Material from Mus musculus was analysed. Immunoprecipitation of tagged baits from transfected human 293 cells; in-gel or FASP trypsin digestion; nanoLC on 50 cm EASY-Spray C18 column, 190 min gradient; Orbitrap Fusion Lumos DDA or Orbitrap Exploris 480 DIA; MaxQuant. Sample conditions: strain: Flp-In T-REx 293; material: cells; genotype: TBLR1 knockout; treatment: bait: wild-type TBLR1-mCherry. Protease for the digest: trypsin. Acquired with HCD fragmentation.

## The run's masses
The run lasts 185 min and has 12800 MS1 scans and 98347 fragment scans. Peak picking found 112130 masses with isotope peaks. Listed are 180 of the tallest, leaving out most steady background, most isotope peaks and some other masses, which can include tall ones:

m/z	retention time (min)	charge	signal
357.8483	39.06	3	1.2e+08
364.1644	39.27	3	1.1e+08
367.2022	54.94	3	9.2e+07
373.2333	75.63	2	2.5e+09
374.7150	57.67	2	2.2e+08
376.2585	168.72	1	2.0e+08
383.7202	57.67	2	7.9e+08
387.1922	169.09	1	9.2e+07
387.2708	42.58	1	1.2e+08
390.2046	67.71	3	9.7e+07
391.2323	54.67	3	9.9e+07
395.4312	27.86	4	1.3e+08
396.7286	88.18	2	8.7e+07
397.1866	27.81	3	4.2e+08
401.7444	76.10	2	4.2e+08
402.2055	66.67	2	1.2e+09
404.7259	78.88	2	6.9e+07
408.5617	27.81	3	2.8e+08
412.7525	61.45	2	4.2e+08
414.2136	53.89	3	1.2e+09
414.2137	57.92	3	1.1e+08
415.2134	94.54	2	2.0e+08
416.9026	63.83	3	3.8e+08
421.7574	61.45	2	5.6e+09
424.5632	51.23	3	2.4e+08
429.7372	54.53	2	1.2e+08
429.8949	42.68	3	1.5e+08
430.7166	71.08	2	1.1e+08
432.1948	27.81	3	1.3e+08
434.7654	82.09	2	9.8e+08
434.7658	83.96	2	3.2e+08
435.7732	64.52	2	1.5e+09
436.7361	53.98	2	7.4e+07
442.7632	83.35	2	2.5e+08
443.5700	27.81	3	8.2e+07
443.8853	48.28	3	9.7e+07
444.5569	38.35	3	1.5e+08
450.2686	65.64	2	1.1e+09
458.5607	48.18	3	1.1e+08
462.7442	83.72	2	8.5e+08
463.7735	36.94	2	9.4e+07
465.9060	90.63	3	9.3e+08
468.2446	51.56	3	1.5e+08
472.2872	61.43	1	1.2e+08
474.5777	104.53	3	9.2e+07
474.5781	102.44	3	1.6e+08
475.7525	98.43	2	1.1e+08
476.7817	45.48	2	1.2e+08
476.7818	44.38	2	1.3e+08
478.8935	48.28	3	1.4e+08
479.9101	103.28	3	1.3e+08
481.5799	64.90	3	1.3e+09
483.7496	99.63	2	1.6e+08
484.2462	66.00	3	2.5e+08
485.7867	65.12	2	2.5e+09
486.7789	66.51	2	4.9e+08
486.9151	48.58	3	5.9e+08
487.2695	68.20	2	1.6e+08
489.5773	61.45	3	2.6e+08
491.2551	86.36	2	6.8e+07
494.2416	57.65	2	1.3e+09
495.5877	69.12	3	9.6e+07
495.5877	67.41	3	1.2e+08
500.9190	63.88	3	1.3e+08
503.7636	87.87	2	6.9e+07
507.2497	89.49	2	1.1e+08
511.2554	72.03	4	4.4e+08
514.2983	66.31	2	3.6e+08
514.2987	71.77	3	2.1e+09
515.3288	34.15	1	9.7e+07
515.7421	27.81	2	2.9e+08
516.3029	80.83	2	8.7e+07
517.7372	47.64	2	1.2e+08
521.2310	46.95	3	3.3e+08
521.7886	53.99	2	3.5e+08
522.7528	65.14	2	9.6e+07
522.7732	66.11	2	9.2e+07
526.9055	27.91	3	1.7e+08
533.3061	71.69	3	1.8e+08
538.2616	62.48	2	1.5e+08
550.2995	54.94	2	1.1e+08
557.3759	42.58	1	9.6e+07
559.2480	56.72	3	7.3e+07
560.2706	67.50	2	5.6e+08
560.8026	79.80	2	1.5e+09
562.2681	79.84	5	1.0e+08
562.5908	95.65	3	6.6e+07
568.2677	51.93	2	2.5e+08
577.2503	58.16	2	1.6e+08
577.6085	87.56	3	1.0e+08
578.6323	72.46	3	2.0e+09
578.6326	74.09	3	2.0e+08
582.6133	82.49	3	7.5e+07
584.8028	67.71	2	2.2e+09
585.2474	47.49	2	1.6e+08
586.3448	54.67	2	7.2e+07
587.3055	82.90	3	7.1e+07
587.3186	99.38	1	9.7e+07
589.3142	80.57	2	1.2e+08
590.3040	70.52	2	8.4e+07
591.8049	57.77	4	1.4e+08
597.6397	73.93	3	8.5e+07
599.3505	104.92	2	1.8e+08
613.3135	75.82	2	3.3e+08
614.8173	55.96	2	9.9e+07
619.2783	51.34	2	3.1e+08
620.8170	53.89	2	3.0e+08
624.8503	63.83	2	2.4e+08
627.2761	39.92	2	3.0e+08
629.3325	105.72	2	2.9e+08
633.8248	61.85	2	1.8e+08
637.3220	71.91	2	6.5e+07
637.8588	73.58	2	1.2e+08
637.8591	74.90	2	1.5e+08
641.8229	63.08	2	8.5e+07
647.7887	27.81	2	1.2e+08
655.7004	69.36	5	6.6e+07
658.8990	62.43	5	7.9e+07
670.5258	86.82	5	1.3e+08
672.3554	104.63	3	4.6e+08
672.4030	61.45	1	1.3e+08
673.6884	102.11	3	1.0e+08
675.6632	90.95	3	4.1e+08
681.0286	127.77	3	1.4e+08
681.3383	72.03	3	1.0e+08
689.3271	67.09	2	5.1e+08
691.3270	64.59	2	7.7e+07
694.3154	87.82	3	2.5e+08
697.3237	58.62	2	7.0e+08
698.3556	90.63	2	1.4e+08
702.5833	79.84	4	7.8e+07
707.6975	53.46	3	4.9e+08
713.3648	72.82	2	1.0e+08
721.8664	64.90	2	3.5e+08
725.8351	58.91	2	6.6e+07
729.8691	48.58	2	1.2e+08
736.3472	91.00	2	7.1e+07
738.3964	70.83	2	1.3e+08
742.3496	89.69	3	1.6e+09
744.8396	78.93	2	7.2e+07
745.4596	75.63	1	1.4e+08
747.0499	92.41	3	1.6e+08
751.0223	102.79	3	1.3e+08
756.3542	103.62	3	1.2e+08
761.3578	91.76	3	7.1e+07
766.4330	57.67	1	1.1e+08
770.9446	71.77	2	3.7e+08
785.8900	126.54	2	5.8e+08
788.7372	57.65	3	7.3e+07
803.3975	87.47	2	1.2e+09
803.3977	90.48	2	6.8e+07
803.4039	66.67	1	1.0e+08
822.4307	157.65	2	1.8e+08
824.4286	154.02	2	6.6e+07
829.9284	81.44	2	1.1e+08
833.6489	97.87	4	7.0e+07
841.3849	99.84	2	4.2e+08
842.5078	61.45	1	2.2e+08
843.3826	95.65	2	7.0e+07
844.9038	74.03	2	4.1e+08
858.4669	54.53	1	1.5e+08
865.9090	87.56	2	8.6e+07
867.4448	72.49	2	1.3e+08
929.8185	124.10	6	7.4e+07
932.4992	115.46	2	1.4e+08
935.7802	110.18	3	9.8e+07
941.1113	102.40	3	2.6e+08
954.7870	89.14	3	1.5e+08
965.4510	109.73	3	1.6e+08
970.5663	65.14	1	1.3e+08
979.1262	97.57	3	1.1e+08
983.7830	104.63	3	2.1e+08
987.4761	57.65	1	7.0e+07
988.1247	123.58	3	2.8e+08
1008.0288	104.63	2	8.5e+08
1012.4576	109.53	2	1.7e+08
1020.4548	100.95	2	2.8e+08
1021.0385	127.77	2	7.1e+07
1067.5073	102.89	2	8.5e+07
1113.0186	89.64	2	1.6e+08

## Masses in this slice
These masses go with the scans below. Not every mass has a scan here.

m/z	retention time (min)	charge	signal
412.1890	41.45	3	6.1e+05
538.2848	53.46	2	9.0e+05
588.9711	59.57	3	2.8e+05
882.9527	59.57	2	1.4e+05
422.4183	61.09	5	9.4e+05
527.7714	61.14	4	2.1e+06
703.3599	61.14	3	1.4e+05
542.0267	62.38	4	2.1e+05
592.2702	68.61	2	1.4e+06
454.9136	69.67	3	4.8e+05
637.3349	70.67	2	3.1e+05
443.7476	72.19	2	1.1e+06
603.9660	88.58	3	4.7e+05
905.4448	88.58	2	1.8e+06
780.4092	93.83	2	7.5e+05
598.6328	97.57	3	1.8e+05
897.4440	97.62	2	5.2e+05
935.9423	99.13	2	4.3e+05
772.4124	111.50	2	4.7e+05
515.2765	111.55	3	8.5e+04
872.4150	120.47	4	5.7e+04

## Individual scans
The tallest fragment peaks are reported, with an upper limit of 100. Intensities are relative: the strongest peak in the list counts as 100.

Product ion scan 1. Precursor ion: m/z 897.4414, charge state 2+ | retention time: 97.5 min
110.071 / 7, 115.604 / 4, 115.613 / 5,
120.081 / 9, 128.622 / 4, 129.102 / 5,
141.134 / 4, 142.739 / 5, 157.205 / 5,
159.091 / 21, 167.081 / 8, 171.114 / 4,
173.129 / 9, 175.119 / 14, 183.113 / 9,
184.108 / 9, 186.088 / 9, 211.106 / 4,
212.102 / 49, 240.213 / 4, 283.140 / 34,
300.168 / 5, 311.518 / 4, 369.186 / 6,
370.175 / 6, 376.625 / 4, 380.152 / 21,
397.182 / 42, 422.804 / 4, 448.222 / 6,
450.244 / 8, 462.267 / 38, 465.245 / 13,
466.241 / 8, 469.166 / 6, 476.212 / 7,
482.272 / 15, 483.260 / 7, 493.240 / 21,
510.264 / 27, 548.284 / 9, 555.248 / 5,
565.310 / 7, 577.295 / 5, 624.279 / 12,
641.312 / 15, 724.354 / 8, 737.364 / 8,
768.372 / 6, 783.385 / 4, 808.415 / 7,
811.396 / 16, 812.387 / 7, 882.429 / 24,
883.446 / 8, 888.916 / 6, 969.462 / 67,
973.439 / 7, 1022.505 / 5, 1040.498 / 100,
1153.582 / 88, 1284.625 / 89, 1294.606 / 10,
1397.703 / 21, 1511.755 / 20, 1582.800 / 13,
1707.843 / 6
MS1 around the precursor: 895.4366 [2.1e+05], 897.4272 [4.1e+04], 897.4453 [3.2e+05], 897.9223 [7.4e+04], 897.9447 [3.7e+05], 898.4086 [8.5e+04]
Proposed peptides:
1. PNANLMLASASFDSTVR (confidence 0.90)
Annotated peaks: 120.081 (immonium F), 175.119 (y_1), 184.108 (a_2), 186.088 (NA internal), 212.102 (b_2), 283.140 (b_3), 369.186 (a_4), 380.152 (b_4-NH3), 397.182 (b_4), 462.267 (y_4), 482.272 (a_5), 493.240 (b_5-NH3), 510.264 (b_5), 577.295 (y_5), 624.279 (b_6-NH3), 641.312 (b_6), 724.354 (y_6), 737.364 (b_7-NH3), 783.385 (y_15-NH3++), 808.415 (b_8-NH3), 811.396 (y_7), 882.429 (y_8), 888.916 (precursor-NH3++), 969.462 (y_9), 1022.505 (y_10-H2O), 1040.498 (y_10), 1153.582 (y_11), 1284.625 (y_12), 1397.703 (y_13), 1511.755 (y_14), 1582.800 (y_15)

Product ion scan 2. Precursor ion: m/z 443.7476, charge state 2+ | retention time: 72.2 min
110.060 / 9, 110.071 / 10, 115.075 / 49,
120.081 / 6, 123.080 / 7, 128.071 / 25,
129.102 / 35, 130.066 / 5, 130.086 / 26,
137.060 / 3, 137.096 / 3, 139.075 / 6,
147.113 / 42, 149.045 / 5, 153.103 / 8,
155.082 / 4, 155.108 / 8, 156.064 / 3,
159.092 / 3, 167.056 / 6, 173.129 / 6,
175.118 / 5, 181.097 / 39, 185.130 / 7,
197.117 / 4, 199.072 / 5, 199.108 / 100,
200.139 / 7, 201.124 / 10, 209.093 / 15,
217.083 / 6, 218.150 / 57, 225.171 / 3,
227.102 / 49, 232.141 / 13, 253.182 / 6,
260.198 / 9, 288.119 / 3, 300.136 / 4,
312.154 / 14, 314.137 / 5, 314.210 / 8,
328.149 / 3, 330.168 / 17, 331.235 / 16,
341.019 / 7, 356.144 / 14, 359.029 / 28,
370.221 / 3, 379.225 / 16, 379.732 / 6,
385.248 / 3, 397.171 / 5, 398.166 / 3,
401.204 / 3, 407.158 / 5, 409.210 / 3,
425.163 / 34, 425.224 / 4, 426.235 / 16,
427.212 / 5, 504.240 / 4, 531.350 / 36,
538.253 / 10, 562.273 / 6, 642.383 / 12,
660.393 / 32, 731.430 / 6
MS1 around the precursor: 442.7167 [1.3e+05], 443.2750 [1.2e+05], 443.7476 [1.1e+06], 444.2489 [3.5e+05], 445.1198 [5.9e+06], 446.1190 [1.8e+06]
Proposed peptides:
1. (+26)-EAESLIAK (confidence 0.90)
Annotated peaks: 128.071 (a_1), 129.102 (y_1-H2O), 130.086 (y_1-NH3), 147.113 (y_1), 156.064 (b_1), 185.130 (IA internal), 199.072 (ES-H2O internal), 199.108 (a_2), 200.139 (y_2-H2O), 201.124 (y_2-NH3), 209.093 (b_2-H2O), 217.083 (ES internal), 218.150 (y_2), 227.102 (b_2), 288.119 (AES internal), 312.154 (ESL-H2O internal), 314.210 (y_3-NH3), 328.149 (a_3), 330.168 (ESL internal), 331.235 (y_3), 356.144 (b_3), 401.204 (AESL internal), 425.163 (b_4-H2O), 531.350 (y_5), 538.253 (b_5-H2O), 642.383 (y_6-H2O), 660.393 (y_6), 731.430 (y_7)

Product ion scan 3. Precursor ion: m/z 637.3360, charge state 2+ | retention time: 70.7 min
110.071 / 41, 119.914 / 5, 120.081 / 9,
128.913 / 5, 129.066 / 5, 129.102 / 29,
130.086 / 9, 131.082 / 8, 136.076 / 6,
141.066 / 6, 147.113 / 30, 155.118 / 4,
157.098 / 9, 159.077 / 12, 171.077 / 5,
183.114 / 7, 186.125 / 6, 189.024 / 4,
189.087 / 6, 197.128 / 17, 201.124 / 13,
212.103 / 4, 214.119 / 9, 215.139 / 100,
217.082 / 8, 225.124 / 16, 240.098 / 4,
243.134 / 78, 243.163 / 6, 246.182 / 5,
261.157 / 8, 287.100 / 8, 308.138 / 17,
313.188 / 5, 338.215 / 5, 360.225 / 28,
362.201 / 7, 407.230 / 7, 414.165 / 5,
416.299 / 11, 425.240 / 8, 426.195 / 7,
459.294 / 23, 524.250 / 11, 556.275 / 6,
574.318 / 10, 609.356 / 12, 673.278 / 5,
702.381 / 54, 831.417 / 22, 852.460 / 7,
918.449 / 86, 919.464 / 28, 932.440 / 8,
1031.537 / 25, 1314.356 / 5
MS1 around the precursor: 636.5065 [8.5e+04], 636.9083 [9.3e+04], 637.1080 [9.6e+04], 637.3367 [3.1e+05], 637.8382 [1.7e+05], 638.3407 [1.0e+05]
Proposed peptides:
1. ELISEGADVNVK (confidence 0.99)
Annotated peaks: 129.066 (GA internal), 129.102 (y_1-H2O), 130.086 (y_1-NH3), 147.113 (y_1), 183.114 (IS-H2O internal), 186.125 (VN-CO internal), 189.087 (SE-CO internal), 201.124 (IS internal), 214.119 (VN internal), 215.139 (a_2), 217.082 (SE internal), 225.124 (b_2-H2O), 243.134 (b_2), 246.182 (y_2), 313.188 (VNV internal), 360.225 (y_3), 425.240 (b_4-H2O), 459.294 (y_4), 574.318 (y_5), 702.381 (y_7), 831.417 (y_8), 918.449 (y_9), 1031.537 (y_10)

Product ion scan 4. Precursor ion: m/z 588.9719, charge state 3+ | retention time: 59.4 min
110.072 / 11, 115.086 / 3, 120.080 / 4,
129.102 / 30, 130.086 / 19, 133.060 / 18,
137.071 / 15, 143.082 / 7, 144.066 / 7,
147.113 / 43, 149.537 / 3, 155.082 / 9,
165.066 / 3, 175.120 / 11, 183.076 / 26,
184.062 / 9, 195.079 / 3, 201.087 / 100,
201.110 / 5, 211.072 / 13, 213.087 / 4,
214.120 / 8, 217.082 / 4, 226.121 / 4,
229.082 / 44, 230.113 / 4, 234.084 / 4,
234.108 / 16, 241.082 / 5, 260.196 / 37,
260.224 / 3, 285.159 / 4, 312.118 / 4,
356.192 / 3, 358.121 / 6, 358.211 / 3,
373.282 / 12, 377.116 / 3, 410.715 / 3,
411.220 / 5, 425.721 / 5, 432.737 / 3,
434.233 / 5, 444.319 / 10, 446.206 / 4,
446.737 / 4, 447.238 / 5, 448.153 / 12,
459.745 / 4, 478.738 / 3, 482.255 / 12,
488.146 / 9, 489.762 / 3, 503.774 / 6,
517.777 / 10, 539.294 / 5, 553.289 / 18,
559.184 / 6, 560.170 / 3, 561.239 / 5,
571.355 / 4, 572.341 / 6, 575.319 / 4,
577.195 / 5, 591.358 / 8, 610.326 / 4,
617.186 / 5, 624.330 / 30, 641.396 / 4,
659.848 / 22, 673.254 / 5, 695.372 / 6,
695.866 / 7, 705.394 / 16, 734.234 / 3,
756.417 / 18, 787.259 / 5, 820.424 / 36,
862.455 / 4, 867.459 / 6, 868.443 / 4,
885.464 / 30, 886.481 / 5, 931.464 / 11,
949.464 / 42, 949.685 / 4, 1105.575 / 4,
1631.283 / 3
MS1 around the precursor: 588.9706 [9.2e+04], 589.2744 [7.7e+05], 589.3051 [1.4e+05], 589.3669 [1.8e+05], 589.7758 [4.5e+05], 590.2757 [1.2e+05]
Proposed peptides:
1. DKLAQQHAAAAAAAAAATN (confidence 0.99)
Annotated peaks: 110.072 (immonium H), 133.060 (y_1), 217.082 (y_2-NH3), 226.121 (b_2-H2O), 234.108 (y_2), 411.220 (b_7++), 446.737 (b_8++), 447.238 (b_8++ isotope), 482.255 (b_9++), 517.777 (b_10++), 553.289 (b_11++), 624.330 (b_13++), 659.848 (b_14++), 695.372 (b_15++), 1105.575 (b_11)

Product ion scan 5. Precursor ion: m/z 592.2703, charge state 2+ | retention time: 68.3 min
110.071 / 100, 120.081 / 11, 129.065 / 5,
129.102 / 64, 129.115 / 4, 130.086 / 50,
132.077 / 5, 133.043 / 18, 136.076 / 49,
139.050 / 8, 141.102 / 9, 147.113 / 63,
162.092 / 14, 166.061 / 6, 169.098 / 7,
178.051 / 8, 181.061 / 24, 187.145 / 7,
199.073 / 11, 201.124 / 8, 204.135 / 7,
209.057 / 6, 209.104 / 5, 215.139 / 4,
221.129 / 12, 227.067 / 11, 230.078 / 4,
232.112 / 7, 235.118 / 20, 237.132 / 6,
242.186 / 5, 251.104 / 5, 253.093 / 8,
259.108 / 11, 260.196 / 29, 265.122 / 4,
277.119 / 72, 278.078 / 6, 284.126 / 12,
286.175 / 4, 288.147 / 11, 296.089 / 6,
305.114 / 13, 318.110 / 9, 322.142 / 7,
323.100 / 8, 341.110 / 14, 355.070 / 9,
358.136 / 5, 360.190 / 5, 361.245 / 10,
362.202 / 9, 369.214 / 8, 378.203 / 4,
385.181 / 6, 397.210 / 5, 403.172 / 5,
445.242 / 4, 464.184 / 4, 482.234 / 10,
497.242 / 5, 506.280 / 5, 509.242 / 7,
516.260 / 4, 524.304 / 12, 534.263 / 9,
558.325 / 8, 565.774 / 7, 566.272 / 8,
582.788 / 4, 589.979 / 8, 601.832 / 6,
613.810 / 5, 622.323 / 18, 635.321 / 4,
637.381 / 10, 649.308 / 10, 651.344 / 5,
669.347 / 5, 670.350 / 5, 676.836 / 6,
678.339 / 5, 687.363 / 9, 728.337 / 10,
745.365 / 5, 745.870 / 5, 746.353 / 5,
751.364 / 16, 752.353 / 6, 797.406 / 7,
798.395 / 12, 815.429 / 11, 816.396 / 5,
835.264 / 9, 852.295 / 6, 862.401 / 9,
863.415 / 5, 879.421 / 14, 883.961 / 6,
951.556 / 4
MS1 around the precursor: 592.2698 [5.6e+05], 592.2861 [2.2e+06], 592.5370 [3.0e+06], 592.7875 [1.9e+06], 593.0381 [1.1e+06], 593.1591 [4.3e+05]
Proposed peptides:
1. (ac)-DFQELM(ox)NTK (confidence 0.80)
Annotated peaks: 120.081 (immonium F), 129.102 (y_1-H2O), 130.086 (y_1-NH3), 147.113 (y_1), 277.119 (a_2), 305.114 (b_2), 362.202 (y_3), 445.242 (y_4-CH4SO), 509.242 (y_4), 558.325 (y_5-CH4SO), 622.323 (y_5), 687.363 (y_6-CH4SO), 751.364 (y_6), 815.429 (y_7-CH4SO), 862.401 (y_7-NH3), 879.421 (y_7)

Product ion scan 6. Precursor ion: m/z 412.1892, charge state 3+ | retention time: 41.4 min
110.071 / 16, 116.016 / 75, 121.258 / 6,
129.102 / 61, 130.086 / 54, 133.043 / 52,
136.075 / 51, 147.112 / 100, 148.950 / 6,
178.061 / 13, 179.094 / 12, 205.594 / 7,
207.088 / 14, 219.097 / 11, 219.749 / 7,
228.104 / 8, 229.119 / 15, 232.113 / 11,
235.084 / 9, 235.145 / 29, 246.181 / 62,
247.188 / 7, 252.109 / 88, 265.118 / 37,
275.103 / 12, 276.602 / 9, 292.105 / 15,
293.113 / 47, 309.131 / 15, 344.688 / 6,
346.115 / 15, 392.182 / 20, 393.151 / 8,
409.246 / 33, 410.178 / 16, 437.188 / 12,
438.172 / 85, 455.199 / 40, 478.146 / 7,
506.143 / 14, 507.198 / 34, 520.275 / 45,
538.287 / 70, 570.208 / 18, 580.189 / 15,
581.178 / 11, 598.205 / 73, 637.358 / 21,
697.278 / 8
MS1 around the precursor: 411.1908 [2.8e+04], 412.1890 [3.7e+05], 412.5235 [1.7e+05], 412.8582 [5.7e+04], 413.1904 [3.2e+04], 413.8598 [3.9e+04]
Proposed peptides:
1. (cam)-GHGEC(cam)VEYVK (confidence 0.70)
Annotated peaks: 110.071 (immonium H), 129.102 (y_1-H2O), 130.086 (y_1-NH3), 133.043 (immonium C(cam)), 136.075 (immonium Y), 147.112 (y_1), 229.119 (VE internal), 246.181 (y_2), 252.109 (b_2), 265.118 (EY-CO internal), 275.103 (EY-H2O internal), 293.113 (EY internal), 309.131 (b_3), 392.182 (VEY internal), 409.246 (y_3), 410.178 (a_4), 438.172 (b_4), 455.199 (y_7-NH3++), 520.275 (y_4-H2O), 538.287 (y_4), 570.208 (a_5), 580.189 (b_5-H2O), 598.205 (b_5), 637.358 (y_5), 697.278 (b_6)

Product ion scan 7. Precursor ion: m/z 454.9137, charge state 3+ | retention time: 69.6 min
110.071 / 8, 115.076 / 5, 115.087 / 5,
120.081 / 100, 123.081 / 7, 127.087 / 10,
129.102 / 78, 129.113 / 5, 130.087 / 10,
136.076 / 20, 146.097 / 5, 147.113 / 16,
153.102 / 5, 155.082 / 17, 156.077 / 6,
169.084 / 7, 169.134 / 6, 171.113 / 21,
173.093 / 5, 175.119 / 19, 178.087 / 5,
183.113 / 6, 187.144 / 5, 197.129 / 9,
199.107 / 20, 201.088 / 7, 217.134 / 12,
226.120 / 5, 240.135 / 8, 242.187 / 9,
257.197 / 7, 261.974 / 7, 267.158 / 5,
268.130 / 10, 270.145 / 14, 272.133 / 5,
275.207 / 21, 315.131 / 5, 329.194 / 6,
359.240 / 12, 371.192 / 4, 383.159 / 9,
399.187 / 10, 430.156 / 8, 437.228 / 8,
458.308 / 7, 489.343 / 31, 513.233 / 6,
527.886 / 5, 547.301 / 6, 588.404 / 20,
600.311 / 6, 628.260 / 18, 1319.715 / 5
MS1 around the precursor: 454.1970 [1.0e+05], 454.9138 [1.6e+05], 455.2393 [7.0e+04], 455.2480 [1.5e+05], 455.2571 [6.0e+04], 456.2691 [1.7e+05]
Proposed peptides:
1. (+26)-TAAENDFVTLKK (confidence 0.85)
Annotated peaks: 120.081 (immonium F), 129.102 (y_1-H2O), 130.087 (y_1-NH3), 147.113 (y_1), 171.113 (a_2), 173.093 (AE-CO internal), 199.107 (b_2), 201.088 (AE internal), 242.187 (LK internal), 257.197 (y_2-H2O), 270.145 (b_3), 275.207 (y_2), 315.131 (AEN internal), 359.240 (y_6-H2O++), 371.192 (a_4), 399.187 (b_4), 430.156 (AEND internal), 489.343 (y_4), 513.233 (b_5), 547.301 (y_9++), 588.404 (y_5), 600.311 (b_11-NH3++), 628.260 (b_6)

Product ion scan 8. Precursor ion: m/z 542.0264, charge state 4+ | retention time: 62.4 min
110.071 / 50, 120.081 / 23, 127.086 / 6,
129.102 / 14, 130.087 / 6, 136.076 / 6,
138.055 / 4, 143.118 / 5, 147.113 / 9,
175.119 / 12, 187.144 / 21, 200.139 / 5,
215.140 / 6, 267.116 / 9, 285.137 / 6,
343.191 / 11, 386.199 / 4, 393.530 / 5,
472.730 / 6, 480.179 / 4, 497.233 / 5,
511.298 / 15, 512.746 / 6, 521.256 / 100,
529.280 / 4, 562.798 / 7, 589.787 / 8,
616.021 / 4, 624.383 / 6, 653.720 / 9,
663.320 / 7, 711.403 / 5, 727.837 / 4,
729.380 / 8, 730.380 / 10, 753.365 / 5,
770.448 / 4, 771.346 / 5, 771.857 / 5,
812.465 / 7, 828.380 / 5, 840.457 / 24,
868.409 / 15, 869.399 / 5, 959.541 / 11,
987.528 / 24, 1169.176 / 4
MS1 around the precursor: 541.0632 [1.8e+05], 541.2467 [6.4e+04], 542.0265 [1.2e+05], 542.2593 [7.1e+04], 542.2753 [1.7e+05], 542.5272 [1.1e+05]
Proposed peptides:
1. (cam)-RPSLLSEFHPGSDRPQER (confidence 0.45)
Annotated peaks: 110.071 (immonium H), 120.081 (immonium F), 175.119 (y_1), 285.137 (FH internal), 343.191 (y_5++), 393.530 (y_10+++), 472.730 (y_8++), 511.298 (b_4), 512.746 (y_9-NH3++), 521.256 (y_9++), 562.798 (b_9++), 589.787 (y_10++), 624.383 (b_5), 663.320 (y_11++), 727.837 (y_12++), 812.465 (a_7), 840.457 (b_7), 987.528 (b_8)

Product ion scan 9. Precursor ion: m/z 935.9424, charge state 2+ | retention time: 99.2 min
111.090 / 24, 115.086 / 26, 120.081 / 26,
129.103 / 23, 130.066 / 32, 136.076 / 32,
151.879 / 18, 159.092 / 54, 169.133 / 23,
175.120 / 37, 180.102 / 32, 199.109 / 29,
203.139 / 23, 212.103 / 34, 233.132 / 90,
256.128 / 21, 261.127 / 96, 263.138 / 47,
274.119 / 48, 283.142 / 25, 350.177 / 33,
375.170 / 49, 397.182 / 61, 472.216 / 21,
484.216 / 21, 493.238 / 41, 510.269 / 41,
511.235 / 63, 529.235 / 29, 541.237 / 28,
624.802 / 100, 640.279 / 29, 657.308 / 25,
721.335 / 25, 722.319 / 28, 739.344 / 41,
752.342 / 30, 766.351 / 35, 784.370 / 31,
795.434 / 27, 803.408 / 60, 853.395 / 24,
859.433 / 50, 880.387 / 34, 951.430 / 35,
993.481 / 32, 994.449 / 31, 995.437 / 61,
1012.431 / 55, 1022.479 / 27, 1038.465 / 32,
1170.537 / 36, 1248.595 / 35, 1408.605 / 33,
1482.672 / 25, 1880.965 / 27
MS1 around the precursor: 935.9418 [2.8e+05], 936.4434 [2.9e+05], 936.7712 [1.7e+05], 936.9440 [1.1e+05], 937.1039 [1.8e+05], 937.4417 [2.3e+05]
Proposed peptides:
1. WSPTGPGTNNPNANLM(ox)LA (confidence 0.90)
Annotated peaks: 159.092 (immonium W), 203.139 (y_2), 212.103 (GPG internal), 256.128 (PTG internal), 274.119 (b_2), 283.142 (PNA internal), 350.177 (y_3), 375.170 (NLM(ox) internal), 397.182 (NPNA internal), 472.216 (b_4), 484.216 (PGTNN internal), 510.269 (PNANL internal), 511.235 (b_5-H2O), 529.235 (b_5), 766.351 (b_8-H2O), 784.370 (b_8), 795.434 (y_8-CH4SO), 859.433 (y_8), 880.387 (b_9-H2O), 994.449 (b_10-H2O), 995.437 (b_10-NH3), 1012.431 (b_10), 1170.537 (y_11-H2O), 1408.605 (b_14), 1482.672 (y_15-H2O)

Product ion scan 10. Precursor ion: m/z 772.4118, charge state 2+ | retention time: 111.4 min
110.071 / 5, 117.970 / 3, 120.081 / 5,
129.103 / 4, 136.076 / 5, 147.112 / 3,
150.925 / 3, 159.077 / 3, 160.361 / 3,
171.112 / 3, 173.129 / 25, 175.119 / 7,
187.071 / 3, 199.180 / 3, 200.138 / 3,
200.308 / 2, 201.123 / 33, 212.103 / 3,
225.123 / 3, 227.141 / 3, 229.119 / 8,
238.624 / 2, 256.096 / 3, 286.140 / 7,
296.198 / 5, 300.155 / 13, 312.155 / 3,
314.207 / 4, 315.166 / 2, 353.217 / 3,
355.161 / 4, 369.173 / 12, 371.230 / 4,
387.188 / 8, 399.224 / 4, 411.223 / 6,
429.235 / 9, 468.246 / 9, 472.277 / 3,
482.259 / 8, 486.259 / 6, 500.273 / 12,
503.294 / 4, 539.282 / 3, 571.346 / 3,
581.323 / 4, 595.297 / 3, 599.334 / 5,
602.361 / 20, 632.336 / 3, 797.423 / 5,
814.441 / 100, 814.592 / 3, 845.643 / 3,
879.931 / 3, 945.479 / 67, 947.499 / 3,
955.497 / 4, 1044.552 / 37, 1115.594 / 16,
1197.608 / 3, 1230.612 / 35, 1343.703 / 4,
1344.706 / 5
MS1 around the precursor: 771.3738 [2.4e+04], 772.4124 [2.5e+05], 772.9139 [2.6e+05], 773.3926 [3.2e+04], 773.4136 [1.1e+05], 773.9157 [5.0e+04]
Proposed peptides:
1. SLIDAVMPDVVQTR (confidence 0.99)
Annotated peaks: 159.077 (DA-CO internal), 171.112 (AV internal), 173.129 (a_2), 175.119 (y_1), 187.071 (DA internal), 201.123 (b_2), 229.119 (ID internal), 286.140 (DAV internal), 296.198 (b_3-H2O), 300.155 (IDA internal), 312.155 (PDV internal), 314.207 (b_3), 399.224 (IDAV internal), 411.223 (b_4-H2O), 429.235 (b_4), 472.277 (a_5), 482.259 (b_5-H2O), 500.273 (b_5), 503.294 (y_4), 539.282 (PDVVQ internal), 571.346 (a_6), 581.323 (b_6-H2O), 599.334 (b_6), 602.361 (y_5), 797.423 (y_7-NH3), 814.441 (y_7), 945.479 (y_8), 1044.552 (y_9), 1115.594 (y_10), 1230.612 (y_11), 1343.703 (y_12), 1344.706 (y_12 isotope)

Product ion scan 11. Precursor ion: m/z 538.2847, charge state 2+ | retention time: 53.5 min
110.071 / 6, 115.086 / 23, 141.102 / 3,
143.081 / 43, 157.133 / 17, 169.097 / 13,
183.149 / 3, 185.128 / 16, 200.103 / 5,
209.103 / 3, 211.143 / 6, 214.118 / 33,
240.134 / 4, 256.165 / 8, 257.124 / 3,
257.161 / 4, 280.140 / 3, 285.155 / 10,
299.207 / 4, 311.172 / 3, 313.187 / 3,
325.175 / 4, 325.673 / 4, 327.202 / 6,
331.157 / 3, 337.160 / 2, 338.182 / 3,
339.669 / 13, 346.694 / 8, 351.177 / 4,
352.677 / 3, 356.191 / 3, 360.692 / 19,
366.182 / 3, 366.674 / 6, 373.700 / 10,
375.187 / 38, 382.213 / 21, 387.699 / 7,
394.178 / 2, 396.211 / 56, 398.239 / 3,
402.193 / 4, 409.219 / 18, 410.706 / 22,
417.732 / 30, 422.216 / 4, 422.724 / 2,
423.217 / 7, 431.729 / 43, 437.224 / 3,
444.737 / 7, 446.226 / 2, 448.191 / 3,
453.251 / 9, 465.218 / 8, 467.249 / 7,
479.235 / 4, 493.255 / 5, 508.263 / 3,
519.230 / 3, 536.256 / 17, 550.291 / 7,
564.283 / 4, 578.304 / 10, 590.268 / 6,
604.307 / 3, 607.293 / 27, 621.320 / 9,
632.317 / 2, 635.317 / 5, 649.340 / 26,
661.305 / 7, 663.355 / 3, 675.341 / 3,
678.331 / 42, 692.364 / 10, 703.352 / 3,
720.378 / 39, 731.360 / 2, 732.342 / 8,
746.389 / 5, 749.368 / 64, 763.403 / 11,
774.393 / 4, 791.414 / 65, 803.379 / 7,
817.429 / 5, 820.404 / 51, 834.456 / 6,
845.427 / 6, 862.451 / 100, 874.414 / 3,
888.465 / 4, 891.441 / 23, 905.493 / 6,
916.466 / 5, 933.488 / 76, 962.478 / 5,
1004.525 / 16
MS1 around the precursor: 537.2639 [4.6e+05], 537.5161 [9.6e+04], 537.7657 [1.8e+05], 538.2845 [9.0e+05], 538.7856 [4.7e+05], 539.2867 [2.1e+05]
Proposed peptides:
1. AAAAAAAKMDGK (confidence 0.98)
Annotated peaks: 115.086 (a_2), 143.081 (b_2), 214.118 (b_3), 257.161 (a_4), 285.155 (b_4), 325.175 (y_6++), 338.182 (b_5-H2O), 356.191 (b_5), 360.692 (y_7++), 387.699 (y_8-NH3++), 396.211 (y_8++), 409.219 (b_6-H2O), 422.724 (y_9-H2O++), 423.217 (y_9-NH3++), 431.729 (y_9++), 467.249 (y_10++), 578.304 (y_5), 632.317 (y_6-NH3), 649.340 (y_6), 703.352 (y_7-NH3), 720.378 (y_7), 774.393 (y_8-NH3), 791.414 (y_8), 845.427 (y_9-NH3), 862.451 (y_9), 916.466 (y_10-NH3), 933.488 (y_10), 1004.525 (y_11)

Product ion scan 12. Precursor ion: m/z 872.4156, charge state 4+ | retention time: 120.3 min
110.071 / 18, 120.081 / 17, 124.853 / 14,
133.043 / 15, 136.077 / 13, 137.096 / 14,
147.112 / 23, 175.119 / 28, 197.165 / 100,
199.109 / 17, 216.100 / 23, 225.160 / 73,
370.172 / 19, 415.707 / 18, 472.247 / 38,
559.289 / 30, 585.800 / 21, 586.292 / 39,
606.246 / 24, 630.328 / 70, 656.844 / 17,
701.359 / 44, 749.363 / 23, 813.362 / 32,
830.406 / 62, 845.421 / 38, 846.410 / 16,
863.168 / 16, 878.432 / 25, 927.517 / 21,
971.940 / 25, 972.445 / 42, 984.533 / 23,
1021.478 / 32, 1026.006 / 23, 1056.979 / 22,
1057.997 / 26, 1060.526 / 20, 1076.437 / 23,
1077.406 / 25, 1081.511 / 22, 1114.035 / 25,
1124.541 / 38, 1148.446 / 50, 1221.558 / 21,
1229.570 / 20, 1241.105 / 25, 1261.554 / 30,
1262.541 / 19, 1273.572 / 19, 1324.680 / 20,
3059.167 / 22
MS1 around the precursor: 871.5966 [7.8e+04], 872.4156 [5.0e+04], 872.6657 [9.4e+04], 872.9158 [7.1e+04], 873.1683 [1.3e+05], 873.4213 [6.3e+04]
Proposed peptides:
1. (+26)-VVYGGGAAEISC(cam)ALAVSQEADKC(cam)PTLEQYAM(ox)R (confidence 0.40)
Annotated peaks: 133.043 (immonium C(cam)), 136.077 (immonium Y), 175.119 (y_1), 197.165 (a_2), 225.160 (b_2), 559.289 (b_6), 630.328 (b_7), 701.359 (b_8), 749.363 (y_6-CH4SO), 813.362 (y_6), 830.406 (b_9), 971.940 (y_16++), 972.445 (y_16++ isotope), 1021.478 (y_17++), 1056.979 (y_18++), 1124.541 (y_9), 1221.558 (b_24-H2O++)

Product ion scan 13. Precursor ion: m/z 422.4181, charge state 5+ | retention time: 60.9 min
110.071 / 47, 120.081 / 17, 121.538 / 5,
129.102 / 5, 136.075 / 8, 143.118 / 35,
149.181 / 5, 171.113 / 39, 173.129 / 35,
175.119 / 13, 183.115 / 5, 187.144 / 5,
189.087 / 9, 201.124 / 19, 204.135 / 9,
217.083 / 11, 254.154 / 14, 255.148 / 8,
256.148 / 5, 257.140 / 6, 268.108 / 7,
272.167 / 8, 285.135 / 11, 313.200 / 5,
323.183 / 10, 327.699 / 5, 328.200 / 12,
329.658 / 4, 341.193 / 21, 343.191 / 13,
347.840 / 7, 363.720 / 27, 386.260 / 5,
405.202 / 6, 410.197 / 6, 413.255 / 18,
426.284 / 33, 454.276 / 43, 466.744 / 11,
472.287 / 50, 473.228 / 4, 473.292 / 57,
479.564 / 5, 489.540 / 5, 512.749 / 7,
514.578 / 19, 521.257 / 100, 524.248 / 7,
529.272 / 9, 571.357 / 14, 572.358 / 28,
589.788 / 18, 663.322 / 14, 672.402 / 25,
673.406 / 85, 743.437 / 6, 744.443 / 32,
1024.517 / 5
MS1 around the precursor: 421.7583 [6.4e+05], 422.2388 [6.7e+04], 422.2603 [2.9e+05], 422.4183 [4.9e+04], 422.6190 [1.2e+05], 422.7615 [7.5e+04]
Proposed peptides:
1. RPSLLSEFHPGSDRPQER (confidence 0.99)
Annotated peaks: 110.071 (immonium H), 120.081 (immonium F), 175.119 (y_1), 313.200 (a_3), 323.183 (b_3-H2O), 327.699 (b_6++), 341.193 (b_3), 343.191 (y_5++), 347.840 (y_9+++), 426.284 (a_4), 454.276 (b_4), 512.749 (y_9-NH3++), 514.578 (y_13+++), 521.257 (y_9++), 529.272 (y_4), 589.788 (y_10++), 663.322 (y_11++)
Further peaks fit a co-eluting peptide: VATVSLPR, 2+, precursor 421.76. Ions: 171.113 (b_2), 472.287 (y_4), 571.357 (y_5), 672.402 (y_6), 743.437 (y_7)

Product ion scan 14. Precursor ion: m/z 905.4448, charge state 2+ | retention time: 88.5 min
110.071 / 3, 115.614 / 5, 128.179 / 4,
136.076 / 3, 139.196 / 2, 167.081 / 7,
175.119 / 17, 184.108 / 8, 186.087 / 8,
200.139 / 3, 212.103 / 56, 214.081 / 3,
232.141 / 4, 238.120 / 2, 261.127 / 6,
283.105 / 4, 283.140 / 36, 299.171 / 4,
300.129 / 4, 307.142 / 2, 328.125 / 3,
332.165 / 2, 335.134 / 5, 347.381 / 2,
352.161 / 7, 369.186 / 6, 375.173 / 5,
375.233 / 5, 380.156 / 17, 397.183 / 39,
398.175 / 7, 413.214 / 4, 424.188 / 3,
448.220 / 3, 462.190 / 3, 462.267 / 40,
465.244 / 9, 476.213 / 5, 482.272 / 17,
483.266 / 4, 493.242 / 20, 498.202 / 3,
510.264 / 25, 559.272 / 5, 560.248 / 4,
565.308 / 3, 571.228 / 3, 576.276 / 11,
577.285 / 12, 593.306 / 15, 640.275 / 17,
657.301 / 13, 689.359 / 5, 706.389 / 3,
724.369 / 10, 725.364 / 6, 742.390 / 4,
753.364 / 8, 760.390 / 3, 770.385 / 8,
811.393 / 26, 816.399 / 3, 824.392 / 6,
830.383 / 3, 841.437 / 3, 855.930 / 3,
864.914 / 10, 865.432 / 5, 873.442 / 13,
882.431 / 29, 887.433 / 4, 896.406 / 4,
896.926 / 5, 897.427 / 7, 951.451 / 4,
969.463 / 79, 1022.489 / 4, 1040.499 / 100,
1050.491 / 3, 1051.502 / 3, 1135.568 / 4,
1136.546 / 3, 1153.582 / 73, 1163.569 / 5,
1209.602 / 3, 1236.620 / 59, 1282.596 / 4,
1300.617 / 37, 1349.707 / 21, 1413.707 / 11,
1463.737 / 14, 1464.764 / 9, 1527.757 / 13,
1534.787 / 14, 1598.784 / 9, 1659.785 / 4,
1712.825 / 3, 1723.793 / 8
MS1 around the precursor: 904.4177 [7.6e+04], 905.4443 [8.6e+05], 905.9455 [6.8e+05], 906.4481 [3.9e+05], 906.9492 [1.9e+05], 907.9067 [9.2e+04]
Compared with scan 1, this peptide measures about 16.01 Da heavier. The peaks in common include that scan's b_5, y_1, y_4, y_7, y_8, y_9, y_10 and y_11. Moved by the same mass: scan 1's y_12 to 1300.617, y_13 to 1413.707, y_14 to 1527.757, y_15 to 1598.784.
Proposed peptides:
1. PNANLM(ox)LASASFDSTVR (confidence 0.99)
Annotated peaks: 175.119 (y_1), 184.108 (a_2), 186.087 (NA internal), 212.103 (b_2), 261.127 (LM(ox) internal), 283.140 (b_3), 299.171 (ANL internal), 300.129 (NAN internal), 332.165 (M(ox)LA internal), 369.186 (a_4), 375.233 (y_3), 380.156 (b_4-NH3), 397.183 (b_4), 413.214 (NANL internal), 462.267 (y_4), 482.272 (a_5), 493.242 (b_5-NH3), 510.264 (b_5), 593.306 (b_6-CH4SO), 640.275 (b_6-NH3), 657.301 (b_6), 706.389 (b_7-CH4SO), 742.390 (a_7), 753.364 (b_7-NH3), 770.385 (b_7), 811.393 (y_7), 824.392 (b_8-NH3), 873.442 (precursor-CH4SO++), 882.431 (y_8), 896.926 (precursor-NH3++), 897.427 (precursor-NH3++ isotope), 951.451 (y_9-H2O), 969.463 (y_9), 1022.489 (y_10-H2O), 1040.499 (y_10), 1135.568 (y_11-H2O), 1153.582 (y_11), 1236.620 (y_12-CH4SO), 1300.617 (y_12), 1349.707 (y_13-CH4SO), 1413.707 (y_13), 1527.757 (y_14), 1534.787 (y_15-CH4SO), 1598.784 (y_15), 1712.825 (y_16)

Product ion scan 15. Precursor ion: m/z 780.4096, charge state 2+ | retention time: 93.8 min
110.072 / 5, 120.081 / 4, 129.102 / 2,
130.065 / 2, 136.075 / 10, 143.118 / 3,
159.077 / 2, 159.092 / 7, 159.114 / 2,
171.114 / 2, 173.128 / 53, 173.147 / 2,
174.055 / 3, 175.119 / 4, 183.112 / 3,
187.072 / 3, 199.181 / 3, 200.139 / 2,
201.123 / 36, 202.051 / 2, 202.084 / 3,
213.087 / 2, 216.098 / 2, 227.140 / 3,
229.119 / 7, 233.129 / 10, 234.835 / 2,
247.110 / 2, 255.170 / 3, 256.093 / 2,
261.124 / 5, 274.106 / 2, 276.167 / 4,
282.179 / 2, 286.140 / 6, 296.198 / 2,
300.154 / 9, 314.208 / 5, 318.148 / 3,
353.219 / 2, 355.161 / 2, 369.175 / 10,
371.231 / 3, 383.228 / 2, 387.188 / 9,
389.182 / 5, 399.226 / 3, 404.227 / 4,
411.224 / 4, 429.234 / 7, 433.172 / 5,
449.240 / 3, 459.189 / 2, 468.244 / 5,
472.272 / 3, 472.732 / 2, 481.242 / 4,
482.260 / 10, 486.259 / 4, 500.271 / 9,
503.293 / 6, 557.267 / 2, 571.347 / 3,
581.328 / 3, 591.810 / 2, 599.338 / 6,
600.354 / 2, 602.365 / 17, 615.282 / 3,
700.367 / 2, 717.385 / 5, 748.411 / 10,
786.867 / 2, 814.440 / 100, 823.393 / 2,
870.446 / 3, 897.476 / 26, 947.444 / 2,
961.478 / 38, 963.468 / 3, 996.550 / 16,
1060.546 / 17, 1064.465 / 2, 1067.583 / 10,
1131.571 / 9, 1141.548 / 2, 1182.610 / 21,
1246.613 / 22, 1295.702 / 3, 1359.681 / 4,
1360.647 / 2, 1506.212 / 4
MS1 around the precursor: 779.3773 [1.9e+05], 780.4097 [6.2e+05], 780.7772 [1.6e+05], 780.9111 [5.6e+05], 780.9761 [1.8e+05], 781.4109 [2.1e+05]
Against scan 10, the neutral mass is about 16.00 Da heavier. The peaks in common include that scan's b_3, b_4, b_5, b_6, y_1, y_4, y_5 and y_7. Moved by the same mass: scan 10's y_8 to 961.478, y_9 to 1060.546, y_11 to 1246.613, y_12 to 1359.681.
Proposed peptides:
1. SLIDAVM(ox)PDVVQTR (confidence 0.99)
Annotated peaks: 143.118 (AV-CO internal), 159.077 (DA-CO internal), 171.114 (AV internal), 173.128 (a_2), 175.119 (y_1), 183.112 (b_2-H2O), 187.072 (DA internal), 201.123 (b_2), 213.087 (PD internal), 229.119 (ID internal), 247.110 (VM(ox) internal), 276.167 (y_2), 286.140 (DAV internal), 296.198 (b_3-H2O), 300.154 (IDA internal), 314.208 (b_3), 318.148 (AVM(ox) internal), 399.226 (IDAV internal), 404.227 (y_3), 411.224 (b_4-H2O), 429.234 (b_4), 433.172 (DAVM(ox) internal), 449.240 (y_8-CH4SO++), 459.189 (VM(ox)PD internal), 472.732 (y_8-NH3++), 481.242 (y_8++), 482.260 (b_5-H2O), 500.271 (b_5), 503.293 (y_4), 571.347 (a_6), 581.328 (b_6-H2O), 599.338 (b_6), 602.365 (y_5), 700.367 (y_6-NH3), 717.385 (y_6), 748.411 (precursor-CH4SO++), 814.440 (y_7), 897.476 (y_8-CH4SO), 961.478 (y_8), 996.550 (y_9-CH4SO), 1060.546 (y_9), 1067.583 (y_10-CH4SO), 1182.610 (y_11-CH4SO), 1246.613 (y_11), 1295.702 (y_12-CH4SO), 1359.681 (y_12)

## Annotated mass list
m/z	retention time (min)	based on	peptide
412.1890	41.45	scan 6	(cam)-GHGEC(cam)VEYVK (uncertain)
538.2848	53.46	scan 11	AAAAAAAKMDGK
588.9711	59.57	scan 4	DKLAQQHAAAAAAAAAATN
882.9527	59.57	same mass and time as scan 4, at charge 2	DKLAQQHAAAAAAAAAATN
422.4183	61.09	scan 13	RPSLLSEFHPGSDRPQER
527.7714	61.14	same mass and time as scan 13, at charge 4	RPSLLSEFHPGSDRPQER
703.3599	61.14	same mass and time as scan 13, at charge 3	RPSLLSEFHPGSDRPQER
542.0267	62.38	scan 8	(cam)-RPSLLSEFHPGSDRPQER (only a guess)
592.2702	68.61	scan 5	(ac)-DFQELM(ox)NTK (uncertain)
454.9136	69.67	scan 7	(+26)-TAAENDFVTLKK
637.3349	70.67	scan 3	ELISEGADVNVK
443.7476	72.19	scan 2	(+26)-EAESLIAK
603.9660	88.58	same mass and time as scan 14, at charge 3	PNANLM(ox)LASASFDSTVR
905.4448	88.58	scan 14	PNANLM(ox)LASASFDSTVR
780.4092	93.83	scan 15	SLIDAVM(ox)PDVVQTR
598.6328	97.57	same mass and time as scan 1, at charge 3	PNANLMLASASFDSTVR
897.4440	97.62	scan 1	PNANLMLASASFDSTVR
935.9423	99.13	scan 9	WSPTGPGTNNPNANLM(ox)LA
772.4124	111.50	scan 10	SLIDAVMPDVVQTR
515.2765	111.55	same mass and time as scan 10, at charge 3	SLIDAVMPDVVQTR
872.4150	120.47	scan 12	(+26)-VVYGGGAAEISC(cam)ALAVSQEADKC(cam)PTLEQYAM(ox)R (only a guess)